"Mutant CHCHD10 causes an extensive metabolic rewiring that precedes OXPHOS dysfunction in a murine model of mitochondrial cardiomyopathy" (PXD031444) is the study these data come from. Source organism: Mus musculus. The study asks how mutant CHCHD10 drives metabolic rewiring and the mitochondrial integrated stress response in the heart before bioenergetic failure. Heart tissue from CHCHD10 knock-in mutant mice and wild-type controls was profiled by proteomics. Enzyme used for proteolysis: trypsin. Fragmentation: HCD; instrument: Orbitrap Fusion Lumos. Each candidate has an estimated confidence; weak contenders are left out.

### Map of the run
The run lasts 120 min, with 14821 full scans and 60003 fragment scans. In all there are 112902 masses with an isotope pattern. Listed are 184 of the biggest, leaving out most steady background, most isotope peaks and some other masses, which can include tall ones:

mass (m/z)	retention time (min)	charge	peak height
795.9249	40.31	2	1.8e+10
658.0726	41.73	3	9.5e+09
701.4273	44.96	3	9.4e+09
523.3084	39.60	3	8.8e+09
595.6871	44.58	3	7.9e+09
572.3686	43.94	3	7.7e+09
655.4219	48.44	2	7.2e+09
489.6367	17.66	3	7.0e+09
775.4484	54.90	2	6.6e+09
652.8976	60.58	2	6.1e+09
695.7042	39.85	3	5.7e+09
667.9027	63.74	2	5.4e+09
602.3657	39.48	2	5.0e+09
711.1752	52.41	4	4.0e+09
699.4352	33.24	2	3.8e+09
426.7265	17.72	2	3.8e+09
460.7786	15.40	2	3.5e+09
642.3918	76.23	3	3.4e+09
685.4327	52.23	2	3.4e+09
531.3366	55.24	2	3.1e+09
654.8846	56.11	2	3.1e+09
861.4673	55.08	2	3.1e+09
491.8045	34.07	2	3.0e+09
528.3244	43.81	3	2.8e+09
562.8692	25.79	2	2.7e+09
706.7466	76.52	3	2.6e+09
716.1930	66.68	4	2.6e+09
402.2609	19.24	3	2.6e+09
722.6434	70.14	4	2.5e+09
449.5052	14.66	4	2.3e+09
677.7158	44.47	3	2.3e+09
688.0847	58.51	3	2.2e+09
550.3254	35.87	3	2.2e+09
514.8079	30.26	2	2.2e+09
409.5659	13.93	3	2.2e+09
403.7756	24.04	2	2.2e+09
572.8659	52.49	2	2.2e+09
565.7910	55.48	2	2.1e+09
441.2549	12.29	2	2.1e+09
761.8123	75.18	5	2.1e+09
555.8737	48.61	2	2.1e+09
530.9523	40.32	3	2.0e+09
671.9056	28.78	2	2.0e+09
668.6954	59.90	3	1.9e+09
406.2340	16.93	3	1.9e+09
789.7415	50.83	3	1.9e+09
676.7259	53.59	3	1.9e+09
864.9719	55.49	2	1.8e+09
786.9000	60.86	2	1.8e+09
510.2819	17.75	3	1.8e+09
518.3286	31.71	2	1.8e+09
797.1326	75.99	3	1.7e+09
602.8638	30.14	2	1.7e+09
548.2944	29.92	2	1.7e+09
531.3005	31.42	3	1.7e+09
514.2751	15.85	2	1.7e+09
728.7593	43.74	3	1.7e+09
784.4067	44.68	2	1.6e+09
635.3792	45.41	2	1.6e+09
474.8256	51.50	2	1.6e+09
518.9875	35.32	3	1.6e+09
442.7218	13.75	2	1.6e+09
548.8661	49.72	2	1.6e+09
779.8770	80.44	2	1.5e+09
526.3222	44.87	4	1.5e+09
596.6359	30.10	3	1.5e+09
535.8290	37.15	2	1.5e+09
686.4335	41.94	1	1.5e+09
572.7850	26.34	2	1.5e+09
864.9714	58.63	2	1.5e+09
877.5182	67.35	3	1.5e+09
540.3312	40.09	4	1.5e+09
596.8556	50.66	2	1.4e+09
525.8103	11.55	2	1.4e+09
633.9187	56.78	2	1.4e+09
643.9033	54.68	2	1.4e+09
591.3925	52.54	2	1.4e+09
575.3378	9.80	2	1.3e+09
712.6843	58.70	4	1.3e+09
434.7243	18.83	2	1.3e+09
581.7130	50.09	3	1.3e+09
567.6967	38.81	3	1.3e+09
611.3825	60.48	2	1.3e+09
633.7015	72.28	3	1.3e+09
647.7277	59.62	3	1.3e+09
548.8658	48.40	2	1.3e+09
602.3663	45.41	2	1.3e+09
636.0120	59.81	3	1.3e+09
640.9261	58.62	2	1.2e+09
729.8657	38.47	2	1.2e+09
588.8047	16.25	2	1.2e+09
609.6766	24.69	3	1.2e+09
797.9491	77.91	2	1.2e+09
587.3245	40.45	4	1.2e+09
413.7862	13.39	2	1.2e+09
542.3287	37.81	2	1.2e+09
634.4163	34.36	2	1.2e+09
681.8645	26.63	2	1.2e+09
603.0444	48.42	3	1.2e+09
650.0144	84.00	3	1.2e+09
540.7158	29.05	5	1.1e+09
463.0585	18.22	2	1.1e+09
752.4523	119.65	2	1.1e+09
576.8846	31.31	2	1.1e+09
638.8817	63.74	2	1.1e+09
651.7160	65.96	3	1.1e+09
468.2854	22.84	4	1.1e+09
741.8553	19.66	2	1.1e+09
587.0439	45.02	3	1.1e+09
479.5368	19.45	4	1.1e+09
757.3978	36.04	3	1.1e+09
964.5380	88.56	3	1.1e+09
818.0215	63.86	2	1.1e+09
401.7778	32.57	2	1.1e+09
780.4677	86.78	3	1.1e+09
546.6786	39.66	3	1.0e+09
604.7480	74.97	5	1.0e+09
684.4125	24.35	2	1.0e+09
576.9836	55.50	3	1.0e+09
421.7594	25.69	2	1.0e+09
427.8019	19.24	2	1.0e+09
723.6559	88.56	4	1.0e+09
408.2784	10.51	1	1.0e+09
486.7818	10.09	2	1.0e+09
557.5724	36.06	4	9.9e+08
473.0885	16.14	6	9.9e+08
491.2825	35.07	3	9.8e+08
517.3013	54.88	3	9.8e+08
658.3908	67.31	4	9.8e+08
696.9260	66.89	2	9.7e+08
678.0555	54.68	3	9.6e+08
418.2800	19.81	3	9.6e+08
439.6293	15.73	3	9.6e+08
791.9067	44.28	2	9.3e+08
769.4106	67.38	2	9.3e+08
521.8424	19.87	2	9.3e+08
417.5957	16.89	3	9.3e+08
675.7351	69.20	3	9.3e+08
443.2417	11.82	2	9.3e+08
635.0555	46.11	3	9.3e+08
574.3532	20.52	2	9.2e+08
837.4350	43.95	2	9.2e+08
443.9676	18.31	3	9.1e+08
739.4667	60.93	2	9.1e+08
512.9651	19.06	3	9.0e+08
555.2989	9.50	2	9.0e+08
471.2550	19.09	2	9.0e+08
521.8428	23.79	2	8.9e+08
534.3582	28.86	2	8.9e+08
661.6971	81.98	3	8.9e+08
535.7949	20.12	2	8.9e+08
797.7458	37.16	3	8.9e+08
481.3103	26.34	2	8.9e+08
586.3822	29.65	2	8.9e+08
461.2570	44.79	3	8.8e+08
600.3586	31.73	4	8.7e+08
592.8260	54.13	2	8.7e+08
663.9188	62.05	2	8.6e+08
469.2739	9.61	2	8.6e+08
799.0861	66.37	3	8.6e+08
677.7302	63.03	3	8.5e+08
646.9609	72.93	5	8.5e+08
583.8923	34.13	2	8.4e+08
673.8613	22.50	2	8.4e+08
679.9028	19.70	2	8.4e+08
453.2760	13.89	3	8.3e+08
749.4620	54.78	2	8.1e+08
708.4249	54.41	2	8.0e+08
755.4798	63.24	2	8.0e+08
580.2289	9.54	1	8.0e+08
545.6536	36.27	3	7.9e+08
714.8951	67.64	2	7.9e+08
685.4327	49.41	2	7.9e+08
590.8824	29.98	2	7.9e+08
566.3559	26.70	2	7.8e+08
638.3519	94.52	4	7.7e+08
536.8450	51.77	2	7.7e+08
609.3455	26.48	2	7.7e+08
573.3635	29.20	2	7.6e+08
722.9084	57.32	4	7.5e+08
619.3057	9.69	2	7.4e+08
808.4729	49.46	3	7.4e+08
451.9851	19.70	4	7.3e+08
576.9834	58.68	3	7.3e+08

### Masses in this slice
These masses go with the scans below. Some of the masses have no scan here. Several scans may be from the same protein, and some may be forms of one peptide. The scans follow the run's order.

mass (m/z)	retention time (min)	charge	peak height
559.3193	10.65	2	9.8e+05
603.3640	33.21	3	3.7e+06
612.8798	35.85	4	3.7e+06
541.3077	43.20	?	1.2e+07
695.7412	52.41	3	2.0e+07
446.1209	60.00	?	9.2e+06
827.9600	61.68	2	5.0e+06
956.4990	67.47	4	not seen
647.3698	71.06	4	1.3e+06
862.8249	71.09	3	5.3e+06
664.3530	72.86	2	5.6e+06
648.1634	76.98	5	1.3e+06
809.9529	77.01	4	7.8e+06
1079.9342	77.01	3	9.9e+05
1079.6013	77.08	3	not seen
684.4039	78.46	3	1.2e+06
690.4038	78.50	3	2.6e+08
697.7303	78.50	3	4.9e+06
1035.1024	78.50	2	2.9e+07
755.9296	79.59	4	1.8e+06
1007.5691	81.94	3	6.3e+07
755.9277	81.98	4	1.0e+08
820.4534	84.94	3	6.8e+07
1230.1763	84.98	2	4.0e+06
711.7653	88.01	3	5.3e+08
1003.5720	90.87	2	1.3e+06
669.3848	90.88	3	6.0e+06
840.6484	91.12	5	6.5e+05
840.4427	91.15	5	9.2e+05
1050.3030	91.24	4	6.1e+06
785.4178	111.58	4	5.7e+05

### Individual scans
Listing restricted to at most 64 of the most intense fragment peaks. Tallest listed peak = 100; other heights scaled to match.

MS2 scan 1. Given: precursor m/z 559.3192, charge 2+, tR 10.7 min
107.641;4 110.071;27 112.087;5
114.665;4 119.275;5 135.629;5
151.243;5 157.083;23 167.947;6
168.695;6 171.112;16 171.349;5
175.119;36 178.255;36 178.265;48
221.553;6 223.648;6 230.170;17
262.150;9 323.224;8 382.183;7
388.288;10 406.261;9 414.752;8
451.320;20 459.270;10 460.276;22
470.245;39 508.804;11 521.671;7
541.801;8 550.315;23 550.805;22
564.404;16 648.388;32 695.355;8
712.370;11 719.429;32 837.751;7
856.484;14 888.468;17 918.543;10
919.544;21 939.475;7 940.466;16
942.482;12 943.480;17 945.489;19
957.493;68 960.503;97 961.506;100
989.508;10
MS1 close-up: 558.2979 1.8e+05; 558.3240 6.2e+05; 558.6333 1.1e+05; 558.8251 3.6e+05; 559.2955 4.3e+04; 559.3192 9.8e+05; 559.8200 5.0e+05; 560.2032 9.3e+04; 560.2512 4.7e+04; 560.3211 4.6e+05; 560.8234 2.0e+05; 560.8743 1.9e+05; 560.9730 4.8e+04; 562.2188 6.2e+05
Putative peptide: [+304.2071]-TIEAHSR
Estimated confidence: fairly high, 95%
Source protein: Dihydropyrimidinase-related protein 2 (Dpysl2, O08553)
Explained peaks:
| m/z | ion |
|---|---|
| 175.119 | y1 |
| 262.150 | y2 |
| 470.245 | y4 |
| 712.370 | y6 |
| 406.261 | b1 |
| 648.388 | b3 |
| 719.429 | b4 |
| 856.484 | b5 |
| 382.183 | y3-17 |
| 550.315 | precursor-18(2+) |
| 550.805 | precursor-17(2+) |
| 110.071 | imm. H |
| 112.087 | imm. R-17 |

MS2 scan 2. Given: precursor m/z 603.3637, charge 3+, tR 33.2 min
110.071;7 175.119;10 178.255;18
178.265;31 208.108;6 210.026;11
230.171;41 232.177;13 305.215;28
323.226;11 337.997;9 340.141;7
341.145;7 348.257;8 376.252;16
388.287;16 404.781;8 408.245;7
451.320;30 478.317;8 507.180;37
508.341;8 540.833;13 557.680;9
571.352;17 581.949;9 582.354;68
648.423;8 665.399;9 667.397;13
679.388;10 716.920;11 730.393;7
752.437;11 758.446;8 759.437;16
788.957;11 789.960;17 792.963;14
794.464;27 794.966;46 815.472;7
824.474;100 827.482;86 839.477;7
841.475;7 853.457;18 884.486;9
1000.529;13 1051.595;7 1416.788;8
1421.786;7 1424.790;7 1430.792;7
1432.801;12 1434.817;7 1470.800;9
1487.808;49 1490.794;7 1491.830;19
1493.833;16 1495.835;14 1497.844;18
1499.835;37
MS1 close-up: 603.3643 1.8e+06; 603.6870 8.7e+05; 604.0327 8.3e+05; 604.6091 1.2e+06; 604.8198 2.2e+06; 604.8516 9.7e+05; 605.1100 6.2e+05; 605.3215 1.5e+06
Putative peptide: [+304.2071]-AK[+304.2071]FGESEK[+304.2071]
Estimated confidence: medium, 65%
Source protein: Cysteine and glycine-rich protein 3 (Csrp3, P50462), if the peptide is right
Explained peaks:
| m/z | ion |
|---|---|
| 451.320 | y1 |
| 667.397 | y3 |
| 853.457 | y5 |
| 1000.529 | y6 |
| 716.920 | y7(2+) |
| 376.252 | b1 |
| 404.781 | b2(2+) |
| 478.317 | b3(2+) |
| 571.352 | b5(2+) |
| 679.388 | b7(2+) |
| 348.257 | a1 |
| 305.215 | tag ion |

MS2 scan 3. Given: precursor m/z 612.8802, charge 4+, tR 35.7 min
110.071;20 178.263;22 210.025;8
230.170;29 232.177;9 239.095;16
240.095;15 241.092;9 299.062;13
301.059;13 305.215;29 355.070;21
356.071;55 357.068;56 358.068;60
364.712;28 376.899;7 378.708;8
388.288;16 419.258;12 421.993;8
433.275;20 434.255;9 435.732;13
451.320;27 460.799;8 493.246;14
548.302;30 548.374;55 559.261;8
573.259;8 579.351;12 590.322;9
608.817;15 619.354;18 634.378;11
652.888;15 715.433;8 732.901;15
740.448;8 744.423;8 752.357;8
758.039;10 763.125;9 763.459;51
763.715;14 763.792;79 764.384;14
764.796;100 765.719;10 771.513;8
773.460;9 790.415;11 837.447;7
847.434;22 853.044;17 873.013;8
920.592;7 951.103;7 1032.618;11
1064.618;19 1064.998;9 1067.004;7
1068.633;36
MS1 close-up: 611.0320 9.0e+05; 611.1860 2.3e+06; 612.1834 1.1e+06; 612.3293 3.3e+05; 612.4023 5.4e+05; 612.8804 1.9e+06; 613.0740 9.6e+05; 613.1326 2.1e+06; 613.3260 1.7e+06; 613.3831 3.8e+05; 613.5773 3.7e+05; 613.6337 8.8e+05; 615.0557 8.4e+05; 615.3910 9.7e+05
Putative peptide: [+304.2071]-ENPVYEK[+304.2071]K[+304.2071]PK[+304.2071]
Estimated confidence: fairly high, 90%
Source protein: Large ribosomal subunit protein uL18 (Rpl5, P47962)
Explained peaks:
| m/z | ion |
|---|---|
| 451.320 | y1 |
| 548.374 | y2 |
| 771.513 | y5(2+) |
| 853.044 | y6(2+) |
| 951.103 | y8(2+) |
| 434.255 | b1 |
| 548.302 | b2 |
| 744.423 | b4 |
| 634.378 | b8(3+) |
| 305.215 | tag ion |

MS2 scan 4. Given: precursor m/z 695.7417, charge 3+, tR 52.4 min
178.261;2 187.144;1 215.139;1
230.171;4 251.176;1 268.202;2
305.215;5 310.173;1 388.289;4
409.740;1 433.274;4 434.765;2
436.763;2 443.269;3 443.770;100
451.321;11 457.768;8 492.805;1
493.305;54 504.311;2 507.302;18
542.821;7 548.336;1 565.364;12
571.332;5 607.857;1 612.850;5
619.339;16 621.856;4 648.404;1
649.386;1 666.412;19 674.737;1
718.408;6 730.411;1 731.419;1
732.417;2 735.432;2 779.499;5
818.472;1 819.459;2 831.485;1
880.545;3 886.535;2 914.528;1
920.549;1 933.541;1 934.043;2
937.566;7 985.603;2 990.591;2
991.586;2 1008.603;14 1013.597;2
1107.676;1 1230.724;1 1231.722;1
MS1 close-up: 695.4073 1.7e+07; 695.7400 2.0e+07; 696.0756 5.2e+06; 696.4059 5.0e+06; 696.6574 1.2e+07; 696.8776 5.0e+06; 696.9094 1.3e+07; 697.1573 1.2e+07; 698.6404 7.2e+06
Putative peptide: [+304.2071]-QADVM[+15.9949]IVAGTLTNK[+304.2071]
Estimated confidence: fairly high, 90%
Source protein: NADH dehydrogenase [ubiquinone] iron-sulfur protein 7, mitochondrial (Ndufs7, Q9DC70)
Explained peaks:
| m/z | ion |
|---|---|
| 451.321 | y1 |
| 565.364 | y2 |
| 666.412 | y3 |
| 779.499 | y4 |
| 880.545 | y5 |
| 937.566 | y6 |
| 1008.603 | y7 |
| 1107.676 | y8 |
| 433.274 | b1 |
| 504.311 | b2 |
| 619.339 | b3 |
| 718.408 | b4 |
| 548.336 | y2-17 |
| 648.404 | y3-18 |
| 649.386 | y3-17 |
| 990.591 | y7-18 |
| 991.586 | y7-17 |
| 914.528 | b6-64 |
| 1013.597 | b7-64 |
| 305.215 | tag ion |

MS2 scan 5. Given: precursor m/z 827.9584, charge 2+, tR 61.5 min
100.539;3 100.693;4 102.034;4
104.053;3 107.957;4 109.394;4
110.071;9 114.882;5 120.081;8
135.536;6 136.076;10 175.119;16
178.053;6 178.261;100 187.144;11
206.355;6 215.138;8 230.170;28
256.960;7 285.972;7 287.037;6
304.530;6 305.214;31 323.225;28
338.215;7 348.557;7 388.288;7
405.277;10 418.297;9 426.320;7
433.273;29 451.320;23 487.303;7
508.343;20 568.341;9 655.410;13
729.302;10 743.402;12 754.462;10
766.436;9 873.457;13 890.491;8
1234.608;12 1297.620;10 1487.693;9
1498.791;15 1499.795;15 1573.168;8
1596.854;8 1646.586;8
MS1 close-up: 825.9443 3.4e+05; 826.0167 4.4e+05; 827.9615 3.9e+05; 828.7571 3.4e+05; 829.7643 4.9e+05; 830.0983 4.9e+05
Putative peptide: [+304.2071]-QYFEQFGK[+304.2071]
Estimated confidence: medium, 70%
Source protein: RNA-binding protein Musashi homolog 2 (Msi2, Q920Q6), if the peptide is right
Explained peaks:
| m/z | ion |
|---|---|
| 451.320 | y1 |
| 508.343 | y2 |
| 655.410 | y3 |
| 433.273 | b1 |
| 743.402 | b3 |
| 766.436 | y4-17 |
| 405.277 | a1 |
| 568.341 | a2 |
| 120.081 | imm. F |
| 136.076 | imm. Y |
| 305.214 | tag ion |

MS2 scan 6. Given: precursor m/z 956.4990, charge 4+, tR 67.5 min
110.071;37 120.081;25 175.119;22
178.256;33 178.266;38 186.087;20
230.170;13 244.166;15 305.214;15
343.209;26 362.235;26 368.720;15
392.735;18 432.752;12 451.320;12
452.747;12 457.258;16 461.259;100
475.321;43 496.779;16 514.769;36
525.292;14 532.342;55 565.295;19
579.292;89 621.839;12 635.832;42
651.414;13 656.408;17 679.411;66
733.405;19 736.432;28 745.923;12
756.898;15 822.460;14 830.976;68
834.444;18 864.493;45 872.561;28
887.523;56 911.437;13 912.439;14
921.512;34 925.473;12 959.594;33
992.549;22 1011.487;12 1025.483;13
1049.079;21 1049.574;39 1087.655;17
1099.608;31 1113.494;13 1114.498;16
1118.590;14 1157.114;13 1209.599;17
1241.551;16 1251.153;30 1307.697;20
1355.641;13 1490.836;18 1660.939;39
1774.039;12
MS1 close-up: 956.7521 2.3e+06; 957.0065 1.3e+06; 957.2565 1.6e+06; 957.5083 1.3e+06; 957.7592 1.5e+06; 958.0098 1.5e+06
Putative peptide: [+304.2071]-GIGFGQGAGC[+57.0215]LSTDTGEHLGLQFQQSPK[+304.2071]PAR
Estimated confidence: high, 99%
Source protein: Cysteine and glycine-rich protein 3 (Csrp3, P50462)
Explained peaks:
| m/z | ion |
|---|---|
| 175.119 | y1 |
| 343.209 | y3 |
| 872.561 | y5 |
| 959.594 | y6 |
| 1087.655 | y7 |
| 1490.836 | y10 |
| 745.923 | y10(2+) |
| 1660.939 | y12 |
| 830.976 | y12(2+) |
| 1774.039 | y13 |
| 887.523 | y13(2+) |
| 1049.079 | y16(2+) |
| 1099.608 | y17(2+) |
| 733.405 | y17(3+) |
| 1157.114 | y18(2+) |
| 1251.153 | y20(2+) |
| 834.444 | y20(3+) |
| 1307.697 | y21(2+) |
| 925.473 | y22(3+) |
| 362.235 | b1 |
| 475.321 | b2 |
| 532.342 | b3 |
| 679.411 | b4 |
| 736.432 | b5 |
| 864.493 | b6 |
| 921.512 | b7 |
| 992.549 | b8 |
| 1049.574 | b9 |
| 1209.599 | b10 |
| 1025.483 | b18(2+) |
| 822.460 | y12-17(2+) |
| 651.414 | a4 |
| 186.087 | GQ internal |
| 110.071 | imm. H |
| 120.081 | imm. F |
| 305.214 | tag ion |

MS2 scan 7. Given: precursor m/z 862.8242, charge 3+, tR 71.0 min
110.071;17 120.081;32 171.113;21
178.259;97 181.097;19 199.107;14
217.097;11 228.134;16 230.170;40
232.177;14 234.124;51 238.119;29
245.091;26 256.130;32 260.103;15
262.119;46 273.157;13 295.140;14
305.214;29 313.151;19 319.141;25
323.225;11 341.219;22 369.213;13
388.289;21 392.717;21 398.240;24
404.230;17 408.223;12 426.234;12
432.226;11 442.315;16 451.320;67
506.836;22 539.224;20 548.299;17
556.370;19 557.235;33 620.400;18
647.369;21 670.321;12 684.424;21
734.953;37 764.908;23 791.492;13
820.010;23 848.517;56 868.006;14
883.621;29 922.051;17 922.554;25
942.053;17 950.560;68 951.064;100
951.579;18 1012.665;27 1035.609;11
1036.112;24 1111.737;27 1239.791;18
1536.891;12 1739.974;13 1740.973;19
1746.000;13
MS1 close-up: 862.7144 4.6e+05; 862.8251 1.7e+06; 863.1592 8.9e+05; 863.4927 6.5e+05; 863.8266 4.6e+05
Putative peptide: NFGPTGIGFGGLTQQVEK[+304.2071]K[+304.2071]
Estimated confidence: high, 99%
Source protein: Cysteine and glycine-rich protein 3 (Csrp3, P50462)
Explained peaks:
| m/z | ion |
|---|---|
| 451.320 | y1 |
| 883.621 | y2 |
| 442.315 | y2(2+) |
| 1012.665 | y3 |
| 506.836 | y3(2+) |
| 1111.737 | y4 |
| 556.370 | y4(2+) |
| 1239.791 | y5 |
| 620.400 | y5(2+) |
| 684.424 | y6(2+) |
| 734.953 | y7(2+) |
| 791.492 | y8(2+) |
| 820.010 | y9(2+) |
| 848.517 | y10(2+) |
| 922.051 | y11(2+) |
| 950.560 | y12(2+) |
| 1035.609 | y14(2+) |
| 262.119 | b2 |
| 319.141 | b3 |
| 942.053 | y12-17(2+) |
| 245.091 | b2-17 |
| 557.235 | b6-17 |
| 670.321 | b7-17 |
| 234.124 | a2 |
| 171.113 | GI internal |
| 181.097 | PT-18 internal |
| 199.107 | PT internal |
| 228.134 | QV internal |
| 238.119 | GPT-18 internal |
| 256.130 | GPT internal |
| 313.151 | GPTG internal |
| 369.213 | PTGI internal |
| 426.234 | PTGIG internal |
| 120.081 | imm. F |
| 305.214 | tag ion |
| 922.554 | y11(2+) M+1 |
| 951.064 | y12(2+) M+1 |
| 1036.112 | y14(2+) M+1 |

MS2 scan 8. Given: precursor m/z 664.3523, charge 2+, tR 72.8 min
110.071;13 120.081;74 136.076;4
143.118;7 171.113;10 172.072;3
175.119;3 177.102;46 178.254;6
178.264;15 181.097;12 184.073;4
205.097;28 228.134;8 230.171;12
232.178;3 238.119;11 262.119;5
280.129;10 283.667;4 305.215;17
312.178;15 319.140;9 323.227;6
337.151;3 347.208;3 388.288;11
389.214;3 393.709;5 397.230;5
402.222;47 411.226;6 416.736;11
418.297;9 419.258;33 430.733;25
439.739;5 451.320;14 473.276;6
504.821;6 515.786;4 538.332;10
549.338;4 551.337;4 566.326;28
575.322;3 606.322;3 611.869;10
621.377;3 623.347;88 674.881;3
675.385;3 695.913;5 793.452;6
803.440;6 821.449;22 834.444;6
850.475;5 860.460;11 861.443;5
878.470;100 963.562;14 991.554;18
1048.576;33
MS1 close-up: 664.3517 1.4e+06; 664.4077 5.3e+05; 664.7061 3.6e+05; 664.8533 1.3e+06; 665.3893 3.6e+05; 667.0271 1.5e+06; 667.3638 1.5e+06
Putative peptide: [+304.2071]-NFGPTGIGFGG
Estimated confidence: high, 99%
Source protein: Cysteine and glycine-rich protein 3 (Csrp3, P50462)
Explained peaks:
| m/z | ion |
|---|---|
| 280.129 | y3 |
| 337.151 | y4 |
| 419.258 | b1 |
| 566.326 | b2 |
| 623.347 | b3 |
| 821.449 | b5 |
| 878.470 | b6 |
| 991.554 | b7 |
| 1048.576 | b8 |
| 262.119 | y3-18 |
| 319.140 | y4-18 |
| 606.322 | b3-17 |
| 803.440 | b5-18 |
| 860.460 | b6-18 |
| 861.443 | b6-17 |
| 538.332 | a2 |
| 793.452 | a5 |
| 850.475 | a6 |
| 963.562 | a7 |
| 143.118 | GI-28 internal |
| 171.113 | GI internal |
| 177.102 | FG-28 internal |
| 205.097 | FG internal |
| 228.134 | GIG internal |
| 120.081 | imm. F |
| 305.215 | tag ion |

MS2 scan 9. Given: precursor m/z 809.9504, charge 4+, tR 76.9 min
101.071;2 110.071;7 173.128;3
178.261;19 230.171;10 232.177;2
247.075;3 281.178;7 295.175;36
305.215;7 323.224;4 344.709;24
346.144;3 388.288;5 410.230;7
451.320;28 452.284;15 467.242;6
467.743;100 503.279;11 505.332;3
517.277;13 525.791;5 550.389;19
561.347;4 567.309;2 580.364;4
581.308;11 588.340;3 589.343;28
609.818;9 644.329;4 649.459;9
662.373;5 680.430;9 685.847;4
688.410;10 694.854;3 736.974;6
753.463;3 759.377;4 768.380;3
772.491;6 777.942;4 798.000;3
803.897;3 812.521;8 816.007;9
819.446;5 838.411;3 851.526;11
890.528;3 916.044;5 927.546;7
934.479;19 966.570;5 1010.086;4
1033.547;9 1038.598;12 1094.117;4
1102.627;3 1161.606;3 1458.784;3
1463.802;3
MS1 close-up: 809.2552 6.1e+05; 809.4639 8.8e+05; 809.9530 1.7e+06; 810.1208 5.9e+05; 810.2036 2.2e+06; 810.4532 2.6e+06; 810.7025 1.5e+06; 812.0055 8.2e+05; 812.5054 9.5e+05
Putative peptide: [+304.2071]-FHVMDVQGSTEASAIK[+304.2071]DYVVK[+304.2071]
Estimated confidence: high, 99%
Source protein: Protein disulfide-isomerase A4 (Pdia4, P08003)
Explained peaks:
| m/z | ion |
|---|---|
| 451.320 | y1 |
| 550.389 | y2 |
| 649.459 | y3 |
| 812.521 | y4 |
| 927.546 | y5 |
| 680.430 | y6(2+) |
| 736.974 | y7(2+) |
| 772.491 | y8(2+) |
| 816.007 | y9(2+) |
| 851.526 | y10(2+) |
| 916.044 | y11(2+) |
| 966.570 | y12(2+) |
| 1010.086 | y13(2+) |
| 1038.598 | y14(2+) |
| 1102.627 | y15(2+) |
| 452.284 | b1 |
| 589.343 | b2 |
| 295.175 | b2(2+) |
| 688.410 | b3 |
| 344.709 | b3(2+) |
| 819.446 | b4 |
| 410.230 | b4(2+) |
| 934.479 | b5 |
| 467.743 | b5(2+) |
| 1033.547 | b6 |
| 517.277 | b6(2+) |
| 1161.606 | b7 |
| 581.308 | b7(2+) |
| 609.818 | b8(2+) |
| 768.380 | b11(2+) |
| 803.897 | b12(2+) |
| 1094.117 | y15-17(2+) |
| 644.329 | b9-18(2+) |
| 694.854 | b10-18(2+) |
| 759.377 | b11-18(2+) |
| 838.411 | b13-18(2+) |
| 561.347 | a2 |
| 247.075 | MD internal |
| 346.144 | VMD internal |
| 101.071 | imm. Q |
| 110.071 | imm. H |
| 305.215 | tag ion |

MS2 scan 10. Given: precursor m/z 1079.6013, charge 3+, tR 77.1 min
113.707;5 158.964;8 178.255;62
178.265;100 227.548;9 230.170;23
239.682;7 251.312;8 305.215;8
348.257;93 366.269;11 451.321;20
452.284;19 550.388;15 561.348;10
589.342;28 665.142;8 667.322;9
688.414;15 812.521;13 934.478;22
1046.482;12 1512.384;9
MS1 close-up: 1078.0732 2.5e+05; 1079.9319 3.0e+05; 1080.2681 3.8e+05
Same neutral mass as scan 9, at another charge and at about the same time. The peaks in common include that scan's b1, b2, b3, b5, y1, y2 and y4.
Putative peptide: [+304.2071]-FHVMDVQGSTEASAIK[+304.2071]DYVVK[+304.2071]
Estimated confidence: fairly high, 90%
Source protein: Protein disulfide-isomerase A4 (Pdia4, P08003)
Explained peaks:
| m/z | ion |
|---|---|
| 451.321 | y1 |
| 550.388 | y2 |
| 812.521 | y4 |
| 452.284 | b1 |
| 589.342 | b2 |
| 688.414 | b3 |
| 934.478 | b5 |
| 561.348 | a2 |
| 305.215 | tag ion |

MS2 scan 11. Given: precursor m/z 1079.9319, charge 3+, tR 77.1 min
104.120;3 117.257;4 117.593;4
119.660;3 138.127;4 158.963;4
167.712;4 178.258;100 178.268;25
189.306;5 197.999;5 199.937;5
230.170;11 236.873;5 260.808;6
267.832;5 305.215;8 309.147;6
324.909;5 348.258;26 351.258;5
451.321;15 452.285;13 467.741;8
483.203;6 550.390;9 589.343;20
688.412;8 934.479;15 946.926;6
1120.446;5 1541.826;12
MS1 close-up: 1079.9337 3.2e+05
Putative peptide: [+304.2071]-FHVMDVQGSTEASAIK[+304.2071]DYVVK[+304.2071] at M+1
Estimated confidence: fairly high, 85%
Competing matches: [+304.2071]-FHVMDVQ[+0.9840]GSTEASAIK[+304.2071]DYVVK[+304.2071] [very low, 5%]
Source protein: Protein disulfide-isomerase A4 (Pdia4, P08003)
Explained peaks (top candidate):
| m/z | ion |
|---|---|
| 451.321 | y1 |
| 550.390 | y2 |
| 452.285 | b1 |
| 589.343 | b2 |
| 688.412 | b3 |
| 934.479 | b5 |
| 467.741 | b5(2+) |
| 483.203 | HVMD internal |
| 305.215 | tag ion |

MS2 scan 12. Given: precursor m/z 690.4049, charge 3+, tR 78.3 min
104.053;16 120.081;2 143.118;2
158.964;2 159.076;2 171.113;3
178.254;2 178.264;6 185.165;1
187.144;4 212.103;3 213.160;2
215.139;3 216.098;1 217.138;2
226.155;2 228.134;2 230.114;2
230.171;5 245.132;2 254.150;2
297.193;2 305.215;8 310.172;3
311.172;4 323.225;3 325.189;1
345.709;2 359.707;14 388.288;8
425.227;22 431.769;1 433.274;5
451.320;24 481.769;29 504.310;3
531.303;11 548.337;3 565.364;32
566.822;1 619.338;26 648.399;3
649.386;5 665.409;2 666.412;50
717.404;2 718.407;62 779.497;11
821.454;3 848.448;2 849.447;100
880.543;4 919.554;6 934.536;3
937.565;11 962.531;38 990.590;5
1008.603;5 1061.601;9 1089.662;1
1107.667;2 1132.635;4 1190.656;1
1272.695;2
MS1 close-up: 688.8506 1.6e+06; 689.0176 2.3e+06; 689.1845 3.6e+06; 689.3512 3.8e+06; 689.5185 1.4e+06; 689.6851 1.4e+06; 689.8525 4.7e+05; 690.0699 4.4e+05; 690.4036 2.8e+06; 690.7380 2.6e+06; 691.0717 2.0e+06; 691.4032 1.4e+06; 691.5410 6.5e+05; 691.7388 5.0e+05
Relative to scan 4, this peptide measures about 16.01 Da lighter. Recurring here: scan 4's y1, y2, y3, y4, y5, y6, y7 and y8.
Putative peptide: [+304.2071]-QADVMIVAGTLTNK[+304.2071]
Estimated confidence: high, 99%
Source protein: NADH dehydrogenase [ubiquinone] iron-sulfur protein 7, mitochondrial (Ndufs7, Q9DC70)
Explained peaks:
| m/z | ion |
|---|---|
| 451.320 | y1 |
| 565.364 | y2 |
| 666.412 | y3 |
| 779.497 | y4 |
| 880.543 | y5 |
| 937.565 | y6 |
| 1008.603 | y7 |
| 1107.667 | y8 |
| 433.274 | b1 |
| 504.310 | b2 |
| 619.338 | b3 |
| 718.407 | b4 |
| 849.447 | b5 |
| 962.531 | b6 |
| 1061.601 | b7 |
| 1132.635 | b8 |
| 548.337 | y2-17 |
| 648.399 | y3-18 |
| 649.386 | y3-17 |
| 431.769 | y5-18(2+) |
| 919.554 | y6-18 |
| 990.590 | y7-18 |
| 1089.662 | y8-18 |
| 1272.695 | b10-18 |
| 821.454 | a5 |
| 934.536 | a6 |
| 143.118 | VA-28 internal |
| 159.076 | GT internal |
| 171.113 | VA internal |
| 185.165 | IV-28 internal |
| 187.144 | TL-28 internal |
| 212.103 | AGT-18 internal |
| 213.160 | IV internal |
| 215.139 | TL internal |
| 216.098 | TN internal |
| 217.138 | MI-28 internal |
| 228.134 | VAG internal |
| 230.114 | AGT internal |
| 245.132 | MI internal |
| 104.053 | imm. M |
| 305.215 | tag ion |

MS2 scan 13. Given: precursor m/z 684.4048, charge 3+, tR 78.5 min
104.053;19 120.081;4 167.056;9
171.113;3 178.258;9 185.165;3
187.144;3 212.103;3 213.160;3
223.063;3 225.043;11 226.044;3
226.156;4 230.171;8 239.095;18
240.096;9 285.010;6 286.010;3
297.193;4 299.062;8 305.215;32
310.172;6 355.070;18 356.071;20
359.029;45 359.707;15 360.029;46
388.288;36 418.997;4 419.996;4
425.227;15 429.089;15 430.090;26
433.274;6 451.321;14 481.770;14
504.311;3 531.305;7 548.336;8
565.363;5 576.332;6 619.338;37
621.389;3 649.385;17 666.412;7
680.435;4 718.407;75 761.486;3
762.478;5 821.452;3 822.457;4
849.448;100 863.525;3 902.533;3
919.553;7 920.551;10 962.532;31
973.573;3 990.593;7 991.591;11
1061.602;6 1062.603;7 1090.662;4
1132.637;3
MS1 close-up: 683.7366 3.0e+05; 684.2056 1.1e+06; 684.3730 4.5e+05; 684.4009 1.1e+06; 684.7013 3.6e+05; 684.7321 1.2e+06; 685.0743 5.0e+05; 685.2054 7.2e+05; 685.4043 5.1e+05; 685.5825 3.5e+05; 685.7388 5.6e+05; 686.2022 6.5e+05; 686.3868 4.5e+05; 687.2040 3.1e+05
Relative to scan 12, the neutral mass is about 18.00 Da lighter. Recurring here: scan 12's b4, b5, b6, b7, b8, y1, y2 and y3. Moved by the same mass: scan 12's y6 to 919.553, y7 to 990.593.
Putative peptide: [+304.2071]-QADVMIVAGT[-18.0106]LTNK[+304.2071]
Estimated confidence: fairly high, 85%
Source protein: NADH dehydrogenase [ubiquinone] iron-sulfur protein 7, mitochondrial (Ndufs7, Q9DC70)
Explained peaks:
| m/z | ion |
|---|---|
| 451.321 | y1 |
| 565.363 | y2 |
| 666.412 | y3 |
| 919.553 | y6 |
| 990.593 | y7 |
| 433.274 | b1 |
| 504.311 | b2 |
| 619.338 | b3 |
| 718.407 | b4 |
| 849.448 | b5 |
| 962.532 | b6 |
| 1061.602 | b7 |
| 1132.637 | b8 |
| 548.336 | y2-17 |
| 649.385 | y3-17 |
| 761.486 | y4-18 |
| 902.533 | y6-17 |
| 973.573 | y7-17 |
| 821.452 | a5 |
| 171.113 | VA internal |
| 185.165 | IV-28 internal |
| 212.103 | AGT[-18.0106] internal |
| 213.160 | IV internal |
| 104.053 | imm. M |
| 305.215 | tag ion |
| 1062.603 | b7 M+1 |

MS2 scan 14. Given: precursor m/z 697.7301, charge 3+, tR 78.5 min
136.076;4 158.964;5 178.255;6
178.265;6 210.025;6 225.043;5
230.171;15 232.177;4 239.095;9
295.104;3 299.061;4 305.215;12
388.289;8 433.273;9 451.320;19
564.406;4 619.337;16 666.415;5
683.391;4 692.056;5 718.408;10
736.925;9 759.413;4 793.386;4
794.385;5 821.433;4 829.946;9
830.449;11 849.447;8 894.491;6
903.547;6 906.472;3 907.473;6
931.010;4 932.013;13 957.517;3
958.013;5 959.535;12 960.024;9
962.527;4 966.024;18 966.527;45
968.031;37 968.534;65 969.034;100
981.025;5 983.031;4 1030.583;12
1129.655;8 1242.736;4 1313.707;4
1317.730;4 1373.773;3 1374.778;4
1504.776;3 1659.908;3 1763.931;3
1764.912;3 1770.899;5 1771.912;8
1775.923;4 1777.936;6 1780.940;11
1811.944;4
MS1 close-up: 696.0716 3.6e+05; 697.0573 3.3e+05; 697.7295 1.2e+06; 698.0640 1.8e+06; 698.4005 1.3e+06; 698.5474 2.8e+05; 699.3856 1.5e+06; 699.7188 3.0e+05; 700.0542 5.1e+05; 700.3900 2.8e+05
Putative peptide: unknown

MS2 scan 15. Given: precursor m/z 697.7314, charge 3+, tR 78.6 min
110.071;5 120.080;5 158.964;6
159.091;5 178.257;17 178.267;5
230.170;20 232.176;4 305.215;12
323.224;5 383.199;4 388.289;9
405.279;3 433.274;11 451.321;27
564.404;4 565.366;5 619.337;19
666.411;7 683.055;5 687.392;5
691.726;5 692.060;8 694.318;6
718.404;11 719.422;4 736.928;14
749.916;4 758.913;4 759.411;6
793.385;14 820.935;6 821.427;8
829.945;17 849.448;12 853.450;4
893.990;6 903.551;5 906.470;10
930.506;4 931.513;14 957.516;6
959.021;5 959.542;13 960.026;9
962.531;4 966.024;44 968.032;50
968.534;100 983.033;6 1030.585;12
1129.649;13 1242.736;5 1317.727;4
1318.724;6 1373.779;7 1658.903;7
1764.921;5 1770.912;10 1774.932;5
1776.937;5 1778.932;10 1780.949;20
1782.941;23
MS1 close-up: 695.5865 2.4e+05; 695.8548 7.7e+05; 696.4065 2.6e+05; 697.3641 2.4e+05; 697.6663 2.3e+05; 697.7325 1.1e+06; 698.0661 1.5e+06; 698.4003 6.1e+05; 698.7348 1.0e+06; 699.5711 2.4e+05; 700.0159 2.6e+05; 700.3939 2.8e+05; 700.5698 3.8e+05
Putative peptide: unassigned

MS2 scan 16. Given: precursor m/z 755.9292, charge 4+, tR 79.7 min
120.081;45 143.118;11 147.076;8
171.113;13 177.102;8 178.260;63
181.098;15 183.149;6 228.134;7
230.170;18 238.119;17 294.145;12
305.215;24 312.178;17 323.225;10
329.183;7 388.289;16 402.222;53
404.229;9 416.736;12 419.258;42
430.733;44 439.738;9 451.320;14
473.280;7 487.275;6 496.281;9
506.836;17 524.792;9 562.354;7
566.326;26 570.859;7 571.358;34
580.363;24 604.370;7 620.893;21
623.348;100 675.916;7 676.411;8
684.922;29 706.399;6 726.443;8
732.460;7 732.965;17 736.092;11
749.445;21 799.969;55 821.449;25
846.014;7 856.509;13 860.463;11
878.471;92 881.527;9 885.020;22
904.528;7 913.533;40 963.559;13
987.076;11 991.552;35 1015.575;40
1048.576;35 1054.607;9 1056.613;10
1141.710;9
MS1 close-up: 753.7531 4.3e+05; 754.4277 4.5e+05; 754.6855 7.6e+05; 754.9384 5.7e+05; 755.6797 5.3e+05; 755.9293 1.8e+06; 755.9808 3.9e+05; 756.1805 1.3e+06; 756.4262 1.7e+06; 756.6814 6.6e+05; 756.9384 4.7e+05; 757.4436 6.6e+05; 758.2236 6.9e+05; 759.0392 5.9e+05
Compared with scan 8, this peptide measures about 1693.00 Da heavier. Recurring here: scan 8's b1, b2, b3, b5, b6, b7 and b8.
Putative peptide: [+304.2071]-NFGPTGIGFGGLTQ[+0.9840]QVEK[+304.2071]K[+304.2071]E
Estimated confidence: medium, 80%
Competing matches: [+304.2071]-NFGPTGIGFGGLTQQ[+0.9840]VEK[+304.2071]K[+304.2071]E [very low, 20%]
Source protein: Cysteine and glycine-rich protein 3 (Csrp3, P50462)
Explained peaks (top candidate):
| m/z | ion |
|---|---|
| 580.363 | y2 |
| 506.836 | y3(2+) |
| 1141.710 | y4 |
| 571.358 | y4(2+) |
| 620.893 | y5(2+) |
| 684.922 | y6(2+) |
| 749.445 | y7(2+) |
| 799.969 | y8(2+) |
| 856.509 | y9(2+) |
| 885.020 | y10(2+) |
| 913.533 | y11(2+) |
| 1015.575 | y13(2+) |
| 419.258 | b1 |
| 566.326 | b2 |
| 623.348 | b3 |
| 821.449 | b5 |
| 878.471 | b6 |
| 991.552 | b7 |
| 1048.576 | b8 |
| 562.354 | y2-18 |
| 675.916 | y6-18(2+) |
| 676.411 | y6-17(2+) |
| 904.528 | y11-18(2+) |
| 860.463 | b6-18 |
| 963.559 | a7 |
| 143.118 | GI-28 internal |
| 171.113 | GI internal |
| 228.134 | QV internal |
| 329.183 | TGIG internal |
| 120.081 | imm. F |
| 305.215 | tag ion |

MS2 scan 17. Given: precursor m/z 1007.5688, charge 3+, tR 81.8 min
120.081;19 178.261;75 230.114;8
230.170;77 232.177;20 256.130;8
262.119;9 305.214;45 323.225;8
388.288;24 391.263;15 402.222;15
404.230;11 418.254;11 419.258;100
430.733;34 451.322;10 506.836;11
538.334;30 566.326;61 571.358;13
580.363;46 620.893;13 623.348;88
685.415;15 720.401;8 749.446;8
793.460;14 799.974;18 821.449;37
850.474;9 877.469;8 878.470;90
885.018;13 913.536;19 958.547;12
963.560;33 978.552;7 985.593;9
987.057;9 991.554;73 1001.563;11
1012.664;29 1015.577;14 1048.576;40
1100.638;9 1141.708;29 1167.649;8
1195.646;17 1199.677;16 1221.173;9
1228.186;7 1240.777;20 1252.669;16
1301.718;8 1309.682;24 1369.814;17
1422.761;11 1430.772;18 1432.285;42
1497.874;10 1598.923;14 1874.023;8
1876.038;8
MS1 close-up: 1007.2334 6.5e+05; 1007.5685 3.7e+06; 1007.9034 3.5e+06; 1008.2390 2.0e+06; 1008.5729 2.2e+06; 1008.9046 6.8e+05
Relative to scan 8, the neutral mass is about 1692.99 Da heavier. Recurring here: scan 8's b1, b2, b3, b5, b6, b7 and b8.
Putative peptide: [+304.2071]-NFGPTGIGFGGLTQQ[+0.9840]VEK[+304.2071]K[+304.2071]E
Estimated confidence: fairly high, 95%
Source protein: Cysteine and glycine-rich protein 3 (Csrp3, P50462)
Explained peaks:
| m/z | ion |
|---|---|
| 580.363 | y2 |
| 1012.664 | y3 |
| 506.836 | y3(2+) |
| 1141.708 | y4 |
| 571.358 | y4(2+) |
| 1240.777 | y5 |
| 620.893 | y5(2+) |
| 1369.814 | y6 |
| 685.415 | y6(2+) |
| 1497.874 | y7 |
| 749.446 | y7(2+) |
| 1598.923 | y8 |
| 799.974 | y8(2+) |
| 885.018 | y10(2+) |
| 913.536 | y11(2+) |
| 987.057 | y12(2+) |
| 1015.577 | y13(2+) |
| 1100.638 | y15(2+) |
| 1199.677 | y17(2+) |
| 1228.186 | y18(2+) |
| 1301.718 | y19(2+) |
| 419.258 | b1 |
| 566.326 | b2 |
| 623.348 | b3 |
| 720.401 | b4 |
| 821.449 | b5 |
| 878.470 | b6 |
| 991.554 | b7 |
| 1048.576 | b8 |
| 1195.646 | b9 |
| 1252.669 | b10 |
| 1309.682 | b11 |
| 1422.761 | b12 |
| 1221.173 | b18(2+) |
| 978.552 | y12-17(2+) |
| 391.263 | a1 |
| 538.334 | a2 |
| 850.474 | a6 |
| 963.560 | a7 |
| 1167.649 | a9 |
| 1001.563 | precursor-18(3+) |
| 230.114 | TQ internal |
| 256.130 | GPT internal |
| 262.119 | GFG internal |
| 120.081 | imm. F |
| 305.214 | tag ion |

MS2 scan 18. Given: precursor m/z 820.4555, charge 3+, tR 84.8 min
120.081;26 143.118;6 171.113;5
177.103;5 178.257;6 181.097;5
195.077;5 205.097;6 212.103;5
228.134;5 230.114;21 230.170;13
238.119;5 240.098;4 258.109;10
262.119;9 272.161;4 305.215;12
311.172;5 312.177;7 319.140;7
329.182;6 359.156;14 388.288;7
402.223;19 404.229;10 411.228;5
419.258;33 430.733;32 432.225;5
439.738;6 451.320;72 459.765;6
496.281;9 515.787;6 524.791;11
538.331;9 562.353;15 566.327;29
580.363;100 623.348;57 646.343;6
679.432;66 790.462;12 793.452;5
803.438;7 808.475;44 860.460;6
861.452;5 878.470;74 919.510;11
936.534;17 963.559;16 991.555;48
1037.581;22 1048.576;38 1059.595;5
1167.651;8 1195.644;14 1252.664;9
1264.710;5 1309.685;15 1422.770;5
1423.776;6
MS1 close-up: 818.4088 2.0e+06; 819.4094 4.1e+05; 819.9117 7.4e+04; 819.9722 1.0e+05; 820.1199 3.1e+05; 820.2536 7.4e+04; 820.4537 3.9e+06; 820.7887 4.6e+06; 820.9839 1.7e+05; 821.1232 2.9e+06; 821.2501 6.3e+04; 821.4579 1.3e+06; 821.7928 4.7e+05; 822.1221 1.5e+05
Relative to scan 17, the neutral mass is about 561.34 Da lighter. Recurring here: that scan's b3, b6, b7, b8, b9, b10, b11 and b12. Moved by the same mass: scan 17's y3 to 451.320 (y1 here), y4 to 580.363 (y2 here), y5 to 679.432 (y3 here), y6 to 808.475 (y4 here), y7 to 936.534 (y5 here).
Putative peptide: [+304.2071]-NFGPTGIGFGGLTQQ[+0.9840]VEK[+304.2071]
Estimated confidence: high, 98%
Source protein: Cysteine and glycine-rich protein 3 (Csrp3, P50462)
Explained peaks:
| m/z | ion |
|---|---|
| 451.320 | y1 |
| 580.363 | y2 |
| 679.432 | y3 |
| 808.475 | y4 |
| 936.534 | y5 |
| 1037.581 | y6 |
| 1264.710 | y9 |
| 419.258 | b1 |
| 566.327 | b2 |
| 623.348 | b3 |
| 878.470 | b6 |
| 991.555 | b7 |
| 1048.576 | b8 |
| 1195.644 | b9 |
| 1252.664 | b10 |
| 1309.685 | b11 |
| 1422.770 | b12 |
| 562.353 | y2-18 |
| 790.462 | y4-18 |
| 919.510 | y5-17 |
| 459.765 | y5-18(2+) |
| 803.438 | b5-18 |
| 860.460 | b6-18 |
| 861.452 | b6-17 |
| 538.331 | a2 |
| 963.559 | a7 |
| 1167.651 | a9 |
| 143.118 | GI-28 internal |
| 171.113 | GI internal |
| 177.103 | FG-28 internal |
| 205.097 | FG internal |
| 212.103 | TQ-18 internal |
| 228.134 | GIG internal |
| 230.114 | TQ internal |
| 258.109 | QQ[+0.9840] internal |
| 262.119 | GFG internal |
| 272.161 | TGI internal |
| 319.140 | GFGG internal |
| 329.182 | TGIG internal |
| 359.156 | TQQ[+0.9840] internal |
| 120.081 | imm. F |
| 305.215 | tag ion |
| 1423.776 | b12 M+1 |

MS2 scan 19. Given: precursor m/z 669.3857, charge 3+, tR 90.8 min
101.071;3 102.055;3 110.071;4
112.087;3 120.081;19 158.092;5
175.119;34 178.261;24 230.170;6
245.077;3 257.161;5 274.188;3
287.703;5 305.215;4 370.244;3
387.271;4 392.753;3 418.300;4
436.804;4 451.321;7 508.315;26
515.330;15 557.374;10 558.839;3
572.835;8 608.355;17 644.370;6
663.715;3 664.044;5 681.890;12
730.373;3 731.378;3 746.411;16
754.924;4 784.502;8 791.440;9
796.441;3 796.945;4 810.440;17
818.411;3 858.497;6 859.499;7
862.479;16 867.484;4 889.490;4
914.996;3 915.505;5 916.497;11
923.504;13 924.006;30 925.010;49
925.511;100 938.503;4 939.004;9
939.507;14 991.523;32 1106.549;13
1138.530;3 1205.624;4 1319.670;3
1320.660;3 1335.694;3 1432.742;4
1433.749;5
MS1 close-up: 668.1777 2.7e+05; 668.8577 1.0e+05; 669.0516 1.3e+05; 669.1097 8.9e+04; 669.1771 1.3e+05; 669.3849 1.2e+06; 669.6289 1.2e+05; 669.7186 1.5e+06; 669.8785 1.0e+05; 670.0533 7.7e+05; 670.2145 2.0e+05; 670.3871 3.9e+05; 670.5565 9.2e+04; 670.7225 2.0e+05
Putative peptide: [+304.2071]-LRLNVDEAFEQLVR
Estimated confidence: high, 99%
Source protein: Ras-related protein R-Ras (Rras, P10833)
Explained peaks:
| m/z | ion |
|---|---|
| 175.119 | y1 |
| 274.188 | y2 |
| 387.271 | y3 |
| 515.330 | y4 |
| 644.370 | y5 |
| 791.440 | y6 |
| 862.479 | y7 |
| 991.523 | y8 |
| 1106.549 | y9 |
| 1205.624 | y10 |
| 1319.670 | y11 |
| 1432.742 | y12 |
| 418.300 | b1 |
| 287.703 | b2(2+) |
| 508.315 | b6(2+) |
| 572.835 | b7(2+) |
| 608.355 | b8(2+) |
| 681.890 | b9(2+) |
| 746.411 | b10(2+) |
| 810.440 | b11(2+) |
| 158.092 | y1-17 |
| 257.161 | y2-17 |
| 370.244 | y3-17 |
| 557.374 | b2-17 |
| 784.502 | b4-17 |
| 392.753 | b4-17(2+) |
| 663.715 | precursor-17(3+) |
| 245.077 | DE internal |
| 101.071 | imm. Q |
| 102.055 | imm. E |
| 112.087 | imm. R-17 |
| 120.081 | imm. F |
| 305.215 | tag ion |
| 664.044 | precursor-17(3+) M+1 |
| 1433.749 | y12 M+1 |

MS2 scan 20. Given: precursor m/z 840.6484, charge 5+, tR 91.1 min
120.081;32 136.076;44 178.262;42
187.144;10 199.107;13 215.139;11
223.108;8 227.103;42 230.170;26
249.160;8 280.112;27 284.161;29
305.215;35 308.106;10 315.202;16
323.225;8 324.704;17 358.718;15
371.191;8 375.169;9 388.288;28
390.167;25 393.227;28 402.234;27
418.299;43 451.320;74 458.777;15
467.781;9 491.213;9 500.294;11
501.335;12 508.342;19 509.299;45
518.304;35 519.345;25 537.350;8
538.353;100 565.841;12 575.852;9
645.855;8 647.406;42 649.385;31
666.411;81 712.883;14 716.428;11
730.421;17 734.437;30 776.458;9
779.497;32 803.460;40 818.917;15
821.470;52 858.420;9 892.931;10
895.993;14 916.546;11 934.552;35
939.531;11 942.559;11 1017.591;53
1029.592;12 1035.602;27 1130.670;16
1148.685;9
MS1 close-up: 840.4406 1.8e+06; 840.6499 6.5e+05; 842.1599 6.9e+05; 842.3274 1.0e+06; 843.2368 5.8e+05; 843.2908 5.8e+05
Putative peptide: [+304.2071]-ITQSSLTIC[+57.0215]FPEYTGANK[+304.2071]YDEAASYIQSK[+304.2071] at M+1
Estimated confidence: fairly high, 95%
Source protein: Guanine nucleotide-binding protein G(i) subunit alpha-2 (Gnai2, P08752)
Explained peaks:
| m/z | ion |
|---|---|
| 451.320 | y1 |
| 538.353 | y2 |
| 666.411 | y3 |
| 779.497 | y4 |
| 942.559 | y5 |
| 1029.592 | y6 |
| 418.299 | b1 |
| 519.345 | b2 |
| 647.406 | b3 |
| 734.437 | b4 |
| 821.470 | b5 |
| 934.552 | b6 |
| 1035.602 | b7 |
| 1148.685 | b8 |
| 649.385 | y3-17 |
| 324.704 | y3-18(2+) |
| 501.335 | b2-18 |
| 716.428 | b4-18 |
| 803.460 | b5-18 |
| 916.546 | b6-18 |
| 1017.591 | b7-18 |
| 1130.670 | b8-18 |
| 187.144 | LT-28 internal |
| 199.107 | PE-28 internal |
| 215.139 | LT internal |
| 227.103 | PE internal |
| 280.112 | C[+57.0215]F-28 internal |
| 308.106 | C[+57.0215]F internal |
| 375.169 | TIC[+57.0215] internal |
| 390.167 | PEY internal |
| 491.213 | PEYT internal |
| 120.081 | imm. F |
| 136.076 | imm. Y |
| 305.215 | tag ion |

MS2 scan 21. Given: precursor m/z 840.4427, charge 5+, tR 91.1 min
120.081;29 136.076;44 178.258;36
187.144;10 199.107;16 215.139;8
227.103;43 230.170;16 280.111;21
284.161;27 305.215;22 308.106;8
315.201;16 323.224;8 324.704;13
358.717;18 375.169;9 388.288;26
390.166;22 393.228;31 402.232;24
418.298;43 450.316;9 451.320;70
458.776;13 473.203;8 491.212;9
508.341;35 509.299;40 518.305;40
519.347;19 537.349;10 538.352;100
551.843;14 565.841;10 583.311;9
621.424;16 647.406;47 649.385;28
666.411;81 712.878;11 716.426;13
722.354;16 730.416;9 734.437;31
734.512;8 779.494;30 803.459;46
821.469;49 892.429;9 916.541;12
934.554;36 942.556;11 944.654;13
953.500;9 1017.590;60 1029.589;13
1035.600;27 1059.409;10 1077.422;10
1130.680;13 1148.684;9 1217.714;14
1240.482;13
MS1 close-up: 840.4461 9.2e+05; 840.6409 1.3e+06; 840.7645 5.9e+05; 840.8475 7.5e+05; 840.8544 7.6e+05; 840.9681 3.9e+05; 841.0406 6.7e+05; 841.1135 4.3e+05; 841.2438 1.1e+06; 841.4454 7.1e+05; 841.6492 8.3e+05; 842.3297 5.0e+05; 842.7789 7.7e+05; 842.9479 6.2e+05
Putative peptide: [+304.2071]-ITQSSLTIC[+57.0215]FPEYTGANK[+304.2071]YDEAASYIQSK[+304.2071]
Estimated confidence: high, 99%
Source protein: Guanine nucleotide-binding protein G(i) subunit alpha-2 (Gnai2, P08752)
Explained peaks:
| m/z | ion |
|---|---|
| 451.320 | y1 |
| 538.352 | y2 |
| 666.411 | y3 |
| 779.494 | y4 |
| 942.556 | y5 |
| 1029.589 | y6 |
| 418.298 | b1 |
| 519.347 | b2 |
| 647.406 | b3 |
| 734.437 | b4 |
| 821.469 | b5 |
| 934.554 | b6 |
| 1035.600 | b7 |
| 1148.684 | b8 |
| 649.385 | y3-17 |
| 324.704 | y3-18(2+) |
| 716.426 | b4-18 |
| 803.459 | b5-18 |
| 916.541 | b6-18 |
| 1017.590 | b7-18 |
| 1130.680 | b8-18 |
| 187.144 | LT-28 internal |
| 199.107 | PE-28 internal |
| 215.139 | LT internal |
| 227.103 | PE internal |
| 280.111 | C[+57.0215]F-28 internal |
| 308.106 | C[+57.0215]F internal |
| 375.169 | TIC[+57.0215] internal |
| 390.166 | PEY internal |
| 491.212 | PEYT internal |
| 120.081 | imm. F |
| 136.076 | imm. Y |
| 305.215 | tag ion |

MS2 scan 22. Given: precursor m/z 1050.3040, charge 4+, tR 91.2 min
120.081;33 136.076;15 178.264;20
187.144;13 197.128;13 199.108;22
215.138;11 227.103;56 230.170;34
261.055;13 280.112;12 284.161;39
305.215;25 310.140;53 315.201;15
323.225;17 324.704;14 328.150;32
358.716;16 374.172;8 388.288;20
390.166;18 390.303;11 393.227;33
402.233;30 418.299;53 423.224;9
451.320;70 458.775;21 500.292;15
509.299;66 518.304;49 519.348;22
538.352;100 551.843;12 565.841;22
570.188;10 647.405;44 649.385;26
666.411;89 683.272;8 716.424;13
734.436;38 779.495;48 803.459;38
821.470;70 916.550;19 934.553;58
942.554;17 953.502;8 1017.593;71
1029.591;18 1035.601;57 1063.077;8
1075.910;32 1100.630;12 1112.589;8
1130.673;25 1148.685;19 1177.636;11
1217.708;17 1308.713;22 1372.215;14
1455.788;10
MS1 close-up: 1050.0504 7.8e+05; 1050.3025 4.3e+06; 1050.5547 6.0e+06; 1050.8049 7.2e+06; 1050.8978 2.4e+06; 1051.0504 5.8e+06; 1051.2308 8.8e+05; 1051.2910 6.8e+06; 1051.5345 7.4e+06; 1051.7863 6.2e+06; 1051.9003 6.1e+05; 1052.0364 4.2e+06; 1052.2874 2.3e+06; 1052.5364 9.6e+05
Same neutral mass as scan 21, at another charge and at about the same time. Recurring here: scan 21's b7, b8, y1, y2, y3, y4, y5 and y6.
Putative peptide: [+304.2071]-ITQSSLTIC[+57.0215]FPEYTGANK[+304.2071]YDEAASYIQSK[+304.2071]
Estimated confidence: high, 99%
Source protein: Guanine nucleotide-binding protein G(i) subunit alpha-2 (Gnai2, P08752)
Explained peaks:
| m/z | ion |
|---|---|
| 451.320 | y1 |
| 538.352 | y2 |
| 666.411 | y3 |
| 779.495 | y4 |
| 942.554 | y5 |
| 1029.591 | y6 |
| 1100.630 | y7 |
| 1063.077 | y13(2+) |
| 1177.636 | y16(2+) |
| 1372.215 | y19(2+) |
| 418.299 | b1 |
| 519.348 | b2 |
| 647.405 | b3 |
| 734.436 | b4 |
| 821.470 | b5 |
| 934.553 | b6 |
| 1035.601 | b7 |
| 1148.685 | b8 |
| 1308.713 | b9 |
| 1455.788 | b10 |
| 649.385 | y3-17 |
| 324.704 | y3-18(2+) |
| 716.424 | b4-18 |
| 803.459 | b5-18 |
| 916.550 | b6-18 |
| 1017.593 | b7-18 |
| 1130.673 | b8-18 |
| 390.303 | a1 |
| 187.144 | LT-28 internal |
| 197.128 | LT-18 internal |
| 199.108 | PE-28 internal |
| 215.138 | LT internal |
| 227.103 | PE internal |
| 374.172 | FPE internal |
| 390.166 | PEY internal |
| 120.081 | imm. F |
| 136.076 | imm. Y |
| 305.215 | tag ion |

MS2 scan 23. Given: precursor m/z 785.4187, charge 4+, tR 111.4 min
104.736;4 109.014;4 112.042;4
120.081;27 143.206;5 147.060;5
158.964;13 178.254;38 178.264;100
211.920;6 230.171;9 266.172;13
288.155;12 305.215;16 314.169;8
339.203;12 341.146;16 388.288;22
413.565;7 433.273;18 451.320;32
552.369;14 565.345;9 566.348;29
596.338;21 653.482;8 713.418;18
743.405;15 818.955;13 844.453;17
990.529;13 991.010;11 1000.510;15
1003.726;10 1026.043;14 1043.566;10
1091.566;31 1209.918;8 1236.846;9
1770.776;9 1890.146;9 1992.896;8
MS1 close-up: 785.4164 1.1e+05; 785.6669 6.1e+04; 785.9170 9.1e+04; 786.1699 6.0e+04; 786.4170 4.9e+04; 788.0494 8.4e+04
Putative peptide: [+304.2071]-QYFEQFGK[+304.2071]VEDAMLMFDK[+304.2071]
Estimated confidence: high, 99%
Source protein: RNA-binding protein Musashi homolog 2 (Msi2, Q920Q6)
Explained peaks:
| m/z | ion |
|---|---|
| 451.320 | y1 |
| 566.348 | y2 |
| 713.418 | y3 |
| 844.453 | y4 |
| 433.273 | b1 |
| 596.338 | b2 |
| 743.405 | b3 |
| 1000.510 | b5 |
| 818.955 | b8(2+) |
| 990.529 | b11(2+) |
| 1026.043 | b12(2+) |
| 1091.566 | b13(2+) |
| 120.081 | imm. F |
| 305.215 | tag ion |

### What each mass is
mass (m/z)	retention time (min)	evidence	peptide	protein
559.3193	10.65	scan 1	[+304.2071]-TIEAHSR	Dpysl2
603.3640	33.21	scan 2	[+304.2071]-AK[+304.2071]FGESEK[+304.2071] (uncertain)	Csrp3, if the peptide is right
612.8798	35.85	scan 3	[+304.2071]-ENPVYEK[+304.2071]K[+304.2071]PK[+304.2071]	Rpl5
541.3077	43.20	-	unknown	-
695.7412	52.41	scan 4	[+304.2071]-QADVM[+15.9949]IVAGTLTNK[+304.2071]	Ndufs7
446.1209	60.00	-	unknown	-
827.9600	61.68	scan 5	[+304.2071]-QYFEQFGK[+304.2071] (uncertain)	Msi2, if the peptide is right
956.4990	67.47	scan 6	[+304.2071]-GIGFGQGAGC[+57.0215]LSTDTGEHLGLQFQQSPK[+304.2071]PAR	Csrp3
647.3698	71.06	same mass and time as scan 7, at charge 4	NFGPTGIGFGGLTQQVEK[+304.2071]K[+304.2071]	Csrp3
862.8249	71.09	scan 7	NFGPTGIGFGGLTQQVEK[+304.2071]K[+304.2071]	Csrp3
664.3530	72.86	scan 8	[+304.2071]-NFGPTGIGFGG	Csrp3
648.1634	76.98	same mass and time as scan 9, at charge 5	[+304.2071]-FHVMDVQGSTEASAIK[+304.2071]DYVVK[+304.2071]	Pdia4
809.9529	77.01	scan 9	[+304.2071]-FHVMDVQGSTEASAIK[+304.2071]DYVVK[+304.2071]	Pdia4
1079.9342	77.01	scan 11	[+304.2071]-FHVMDVQGSTEASAIK[+304.2071]DYVVK[+304.2071] at M+1	Pdia4
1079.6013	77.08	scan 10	[+304.2071]-FHVMDVQGSTEASAIK[+304.2071]DYVVK[+304.2071]	Pdia4
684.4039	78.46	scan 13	[+304.2071]-QADVMIVAGT[-18.0106]LTNK[+304.2071]	Ndufs7
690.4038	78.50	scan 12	[+304.2071]-QADVMIVAGTLTNK[+304.2071]	Ndufs7
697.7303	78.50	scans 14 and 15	unknown	-
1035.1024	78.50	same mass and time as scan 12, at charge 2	[+304.2071]-QADVMIVAGTLTNK[+304.2071]	Ndufs7
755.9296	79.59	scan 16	[+304.2071]-NFGPTGIGFGGLTQ[+0.9840]QVEK[+304.2071]K[+304.2071]E (site uncertain)	Csrp3
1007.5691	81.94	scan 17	[+304.2071]-NFGPTGIGFGGLTQQ[+0.9840]VEK[+304.2071]K[+304.2071]E	Csrp3
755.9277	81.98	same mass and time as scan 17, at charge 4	[+304.2071]-NFGPTGIGFGGLTQQ[+0.9840]VEK[+304.2071]K[+304.2071]E	Csrp3
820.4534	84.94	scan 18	[+304.2071]-NFGPTGIGFGGLTQQ[+0.9840]VEK[+304.2071]	Csrp3
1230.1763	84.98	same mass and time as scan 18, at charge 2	[+304.2071]-NFGPTGIGFGGLTQQ[+0.9840]VEK[+304.2071]	Csrp3
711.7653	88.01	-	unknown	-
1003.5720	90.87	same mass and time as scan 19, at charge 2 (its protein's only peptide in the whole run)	[+304.2071]-LRLNVDEAFEQLVR	Rras (rests on one peptide)
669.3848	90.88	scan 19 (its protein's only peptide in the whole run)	[+304.2071]-LRLNVDEAFEQLVR	Rras (rests on one peptide)
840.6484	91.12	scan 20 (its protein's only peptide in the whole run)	[+304.2071]-ITQSSLTIC[+57.0215]FPEYTGANK[+304.2071]YDEAASYIQSK[+304.2071] at M+1	Gnai2 (rests on one peptide)
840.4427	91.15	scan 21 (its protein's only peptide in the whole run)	[+304.2071]-ITQSSLTIC[+57.0215]FPEYTGANK[+304.2071]YDEAASYIQSK[+304.2071]	Gnai2 (rests on one peptide)
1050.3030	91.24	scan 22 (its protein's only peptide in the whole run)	[+304.2071]-ITQSSLTIC[+57.0215]FPEYTGANK[+304.2071]YDEAASYIQSK[+304.2071]	Gnai2 (rests on one peptide)
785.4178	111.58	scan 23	[+304.2071]-QYFEQFGK[+304.2071]VEDAMLMFDK[+304.2071]	Msi2

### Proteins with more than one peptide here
- Scans 6, 7, 8, 16, 17 and 18: 5 peptides of Cysteine and glycine-rich protein 3 (Csrp3, P50462). These scans cover residues 70-100 and 175-194 of its 194 residues. Scan 2 may belong here too.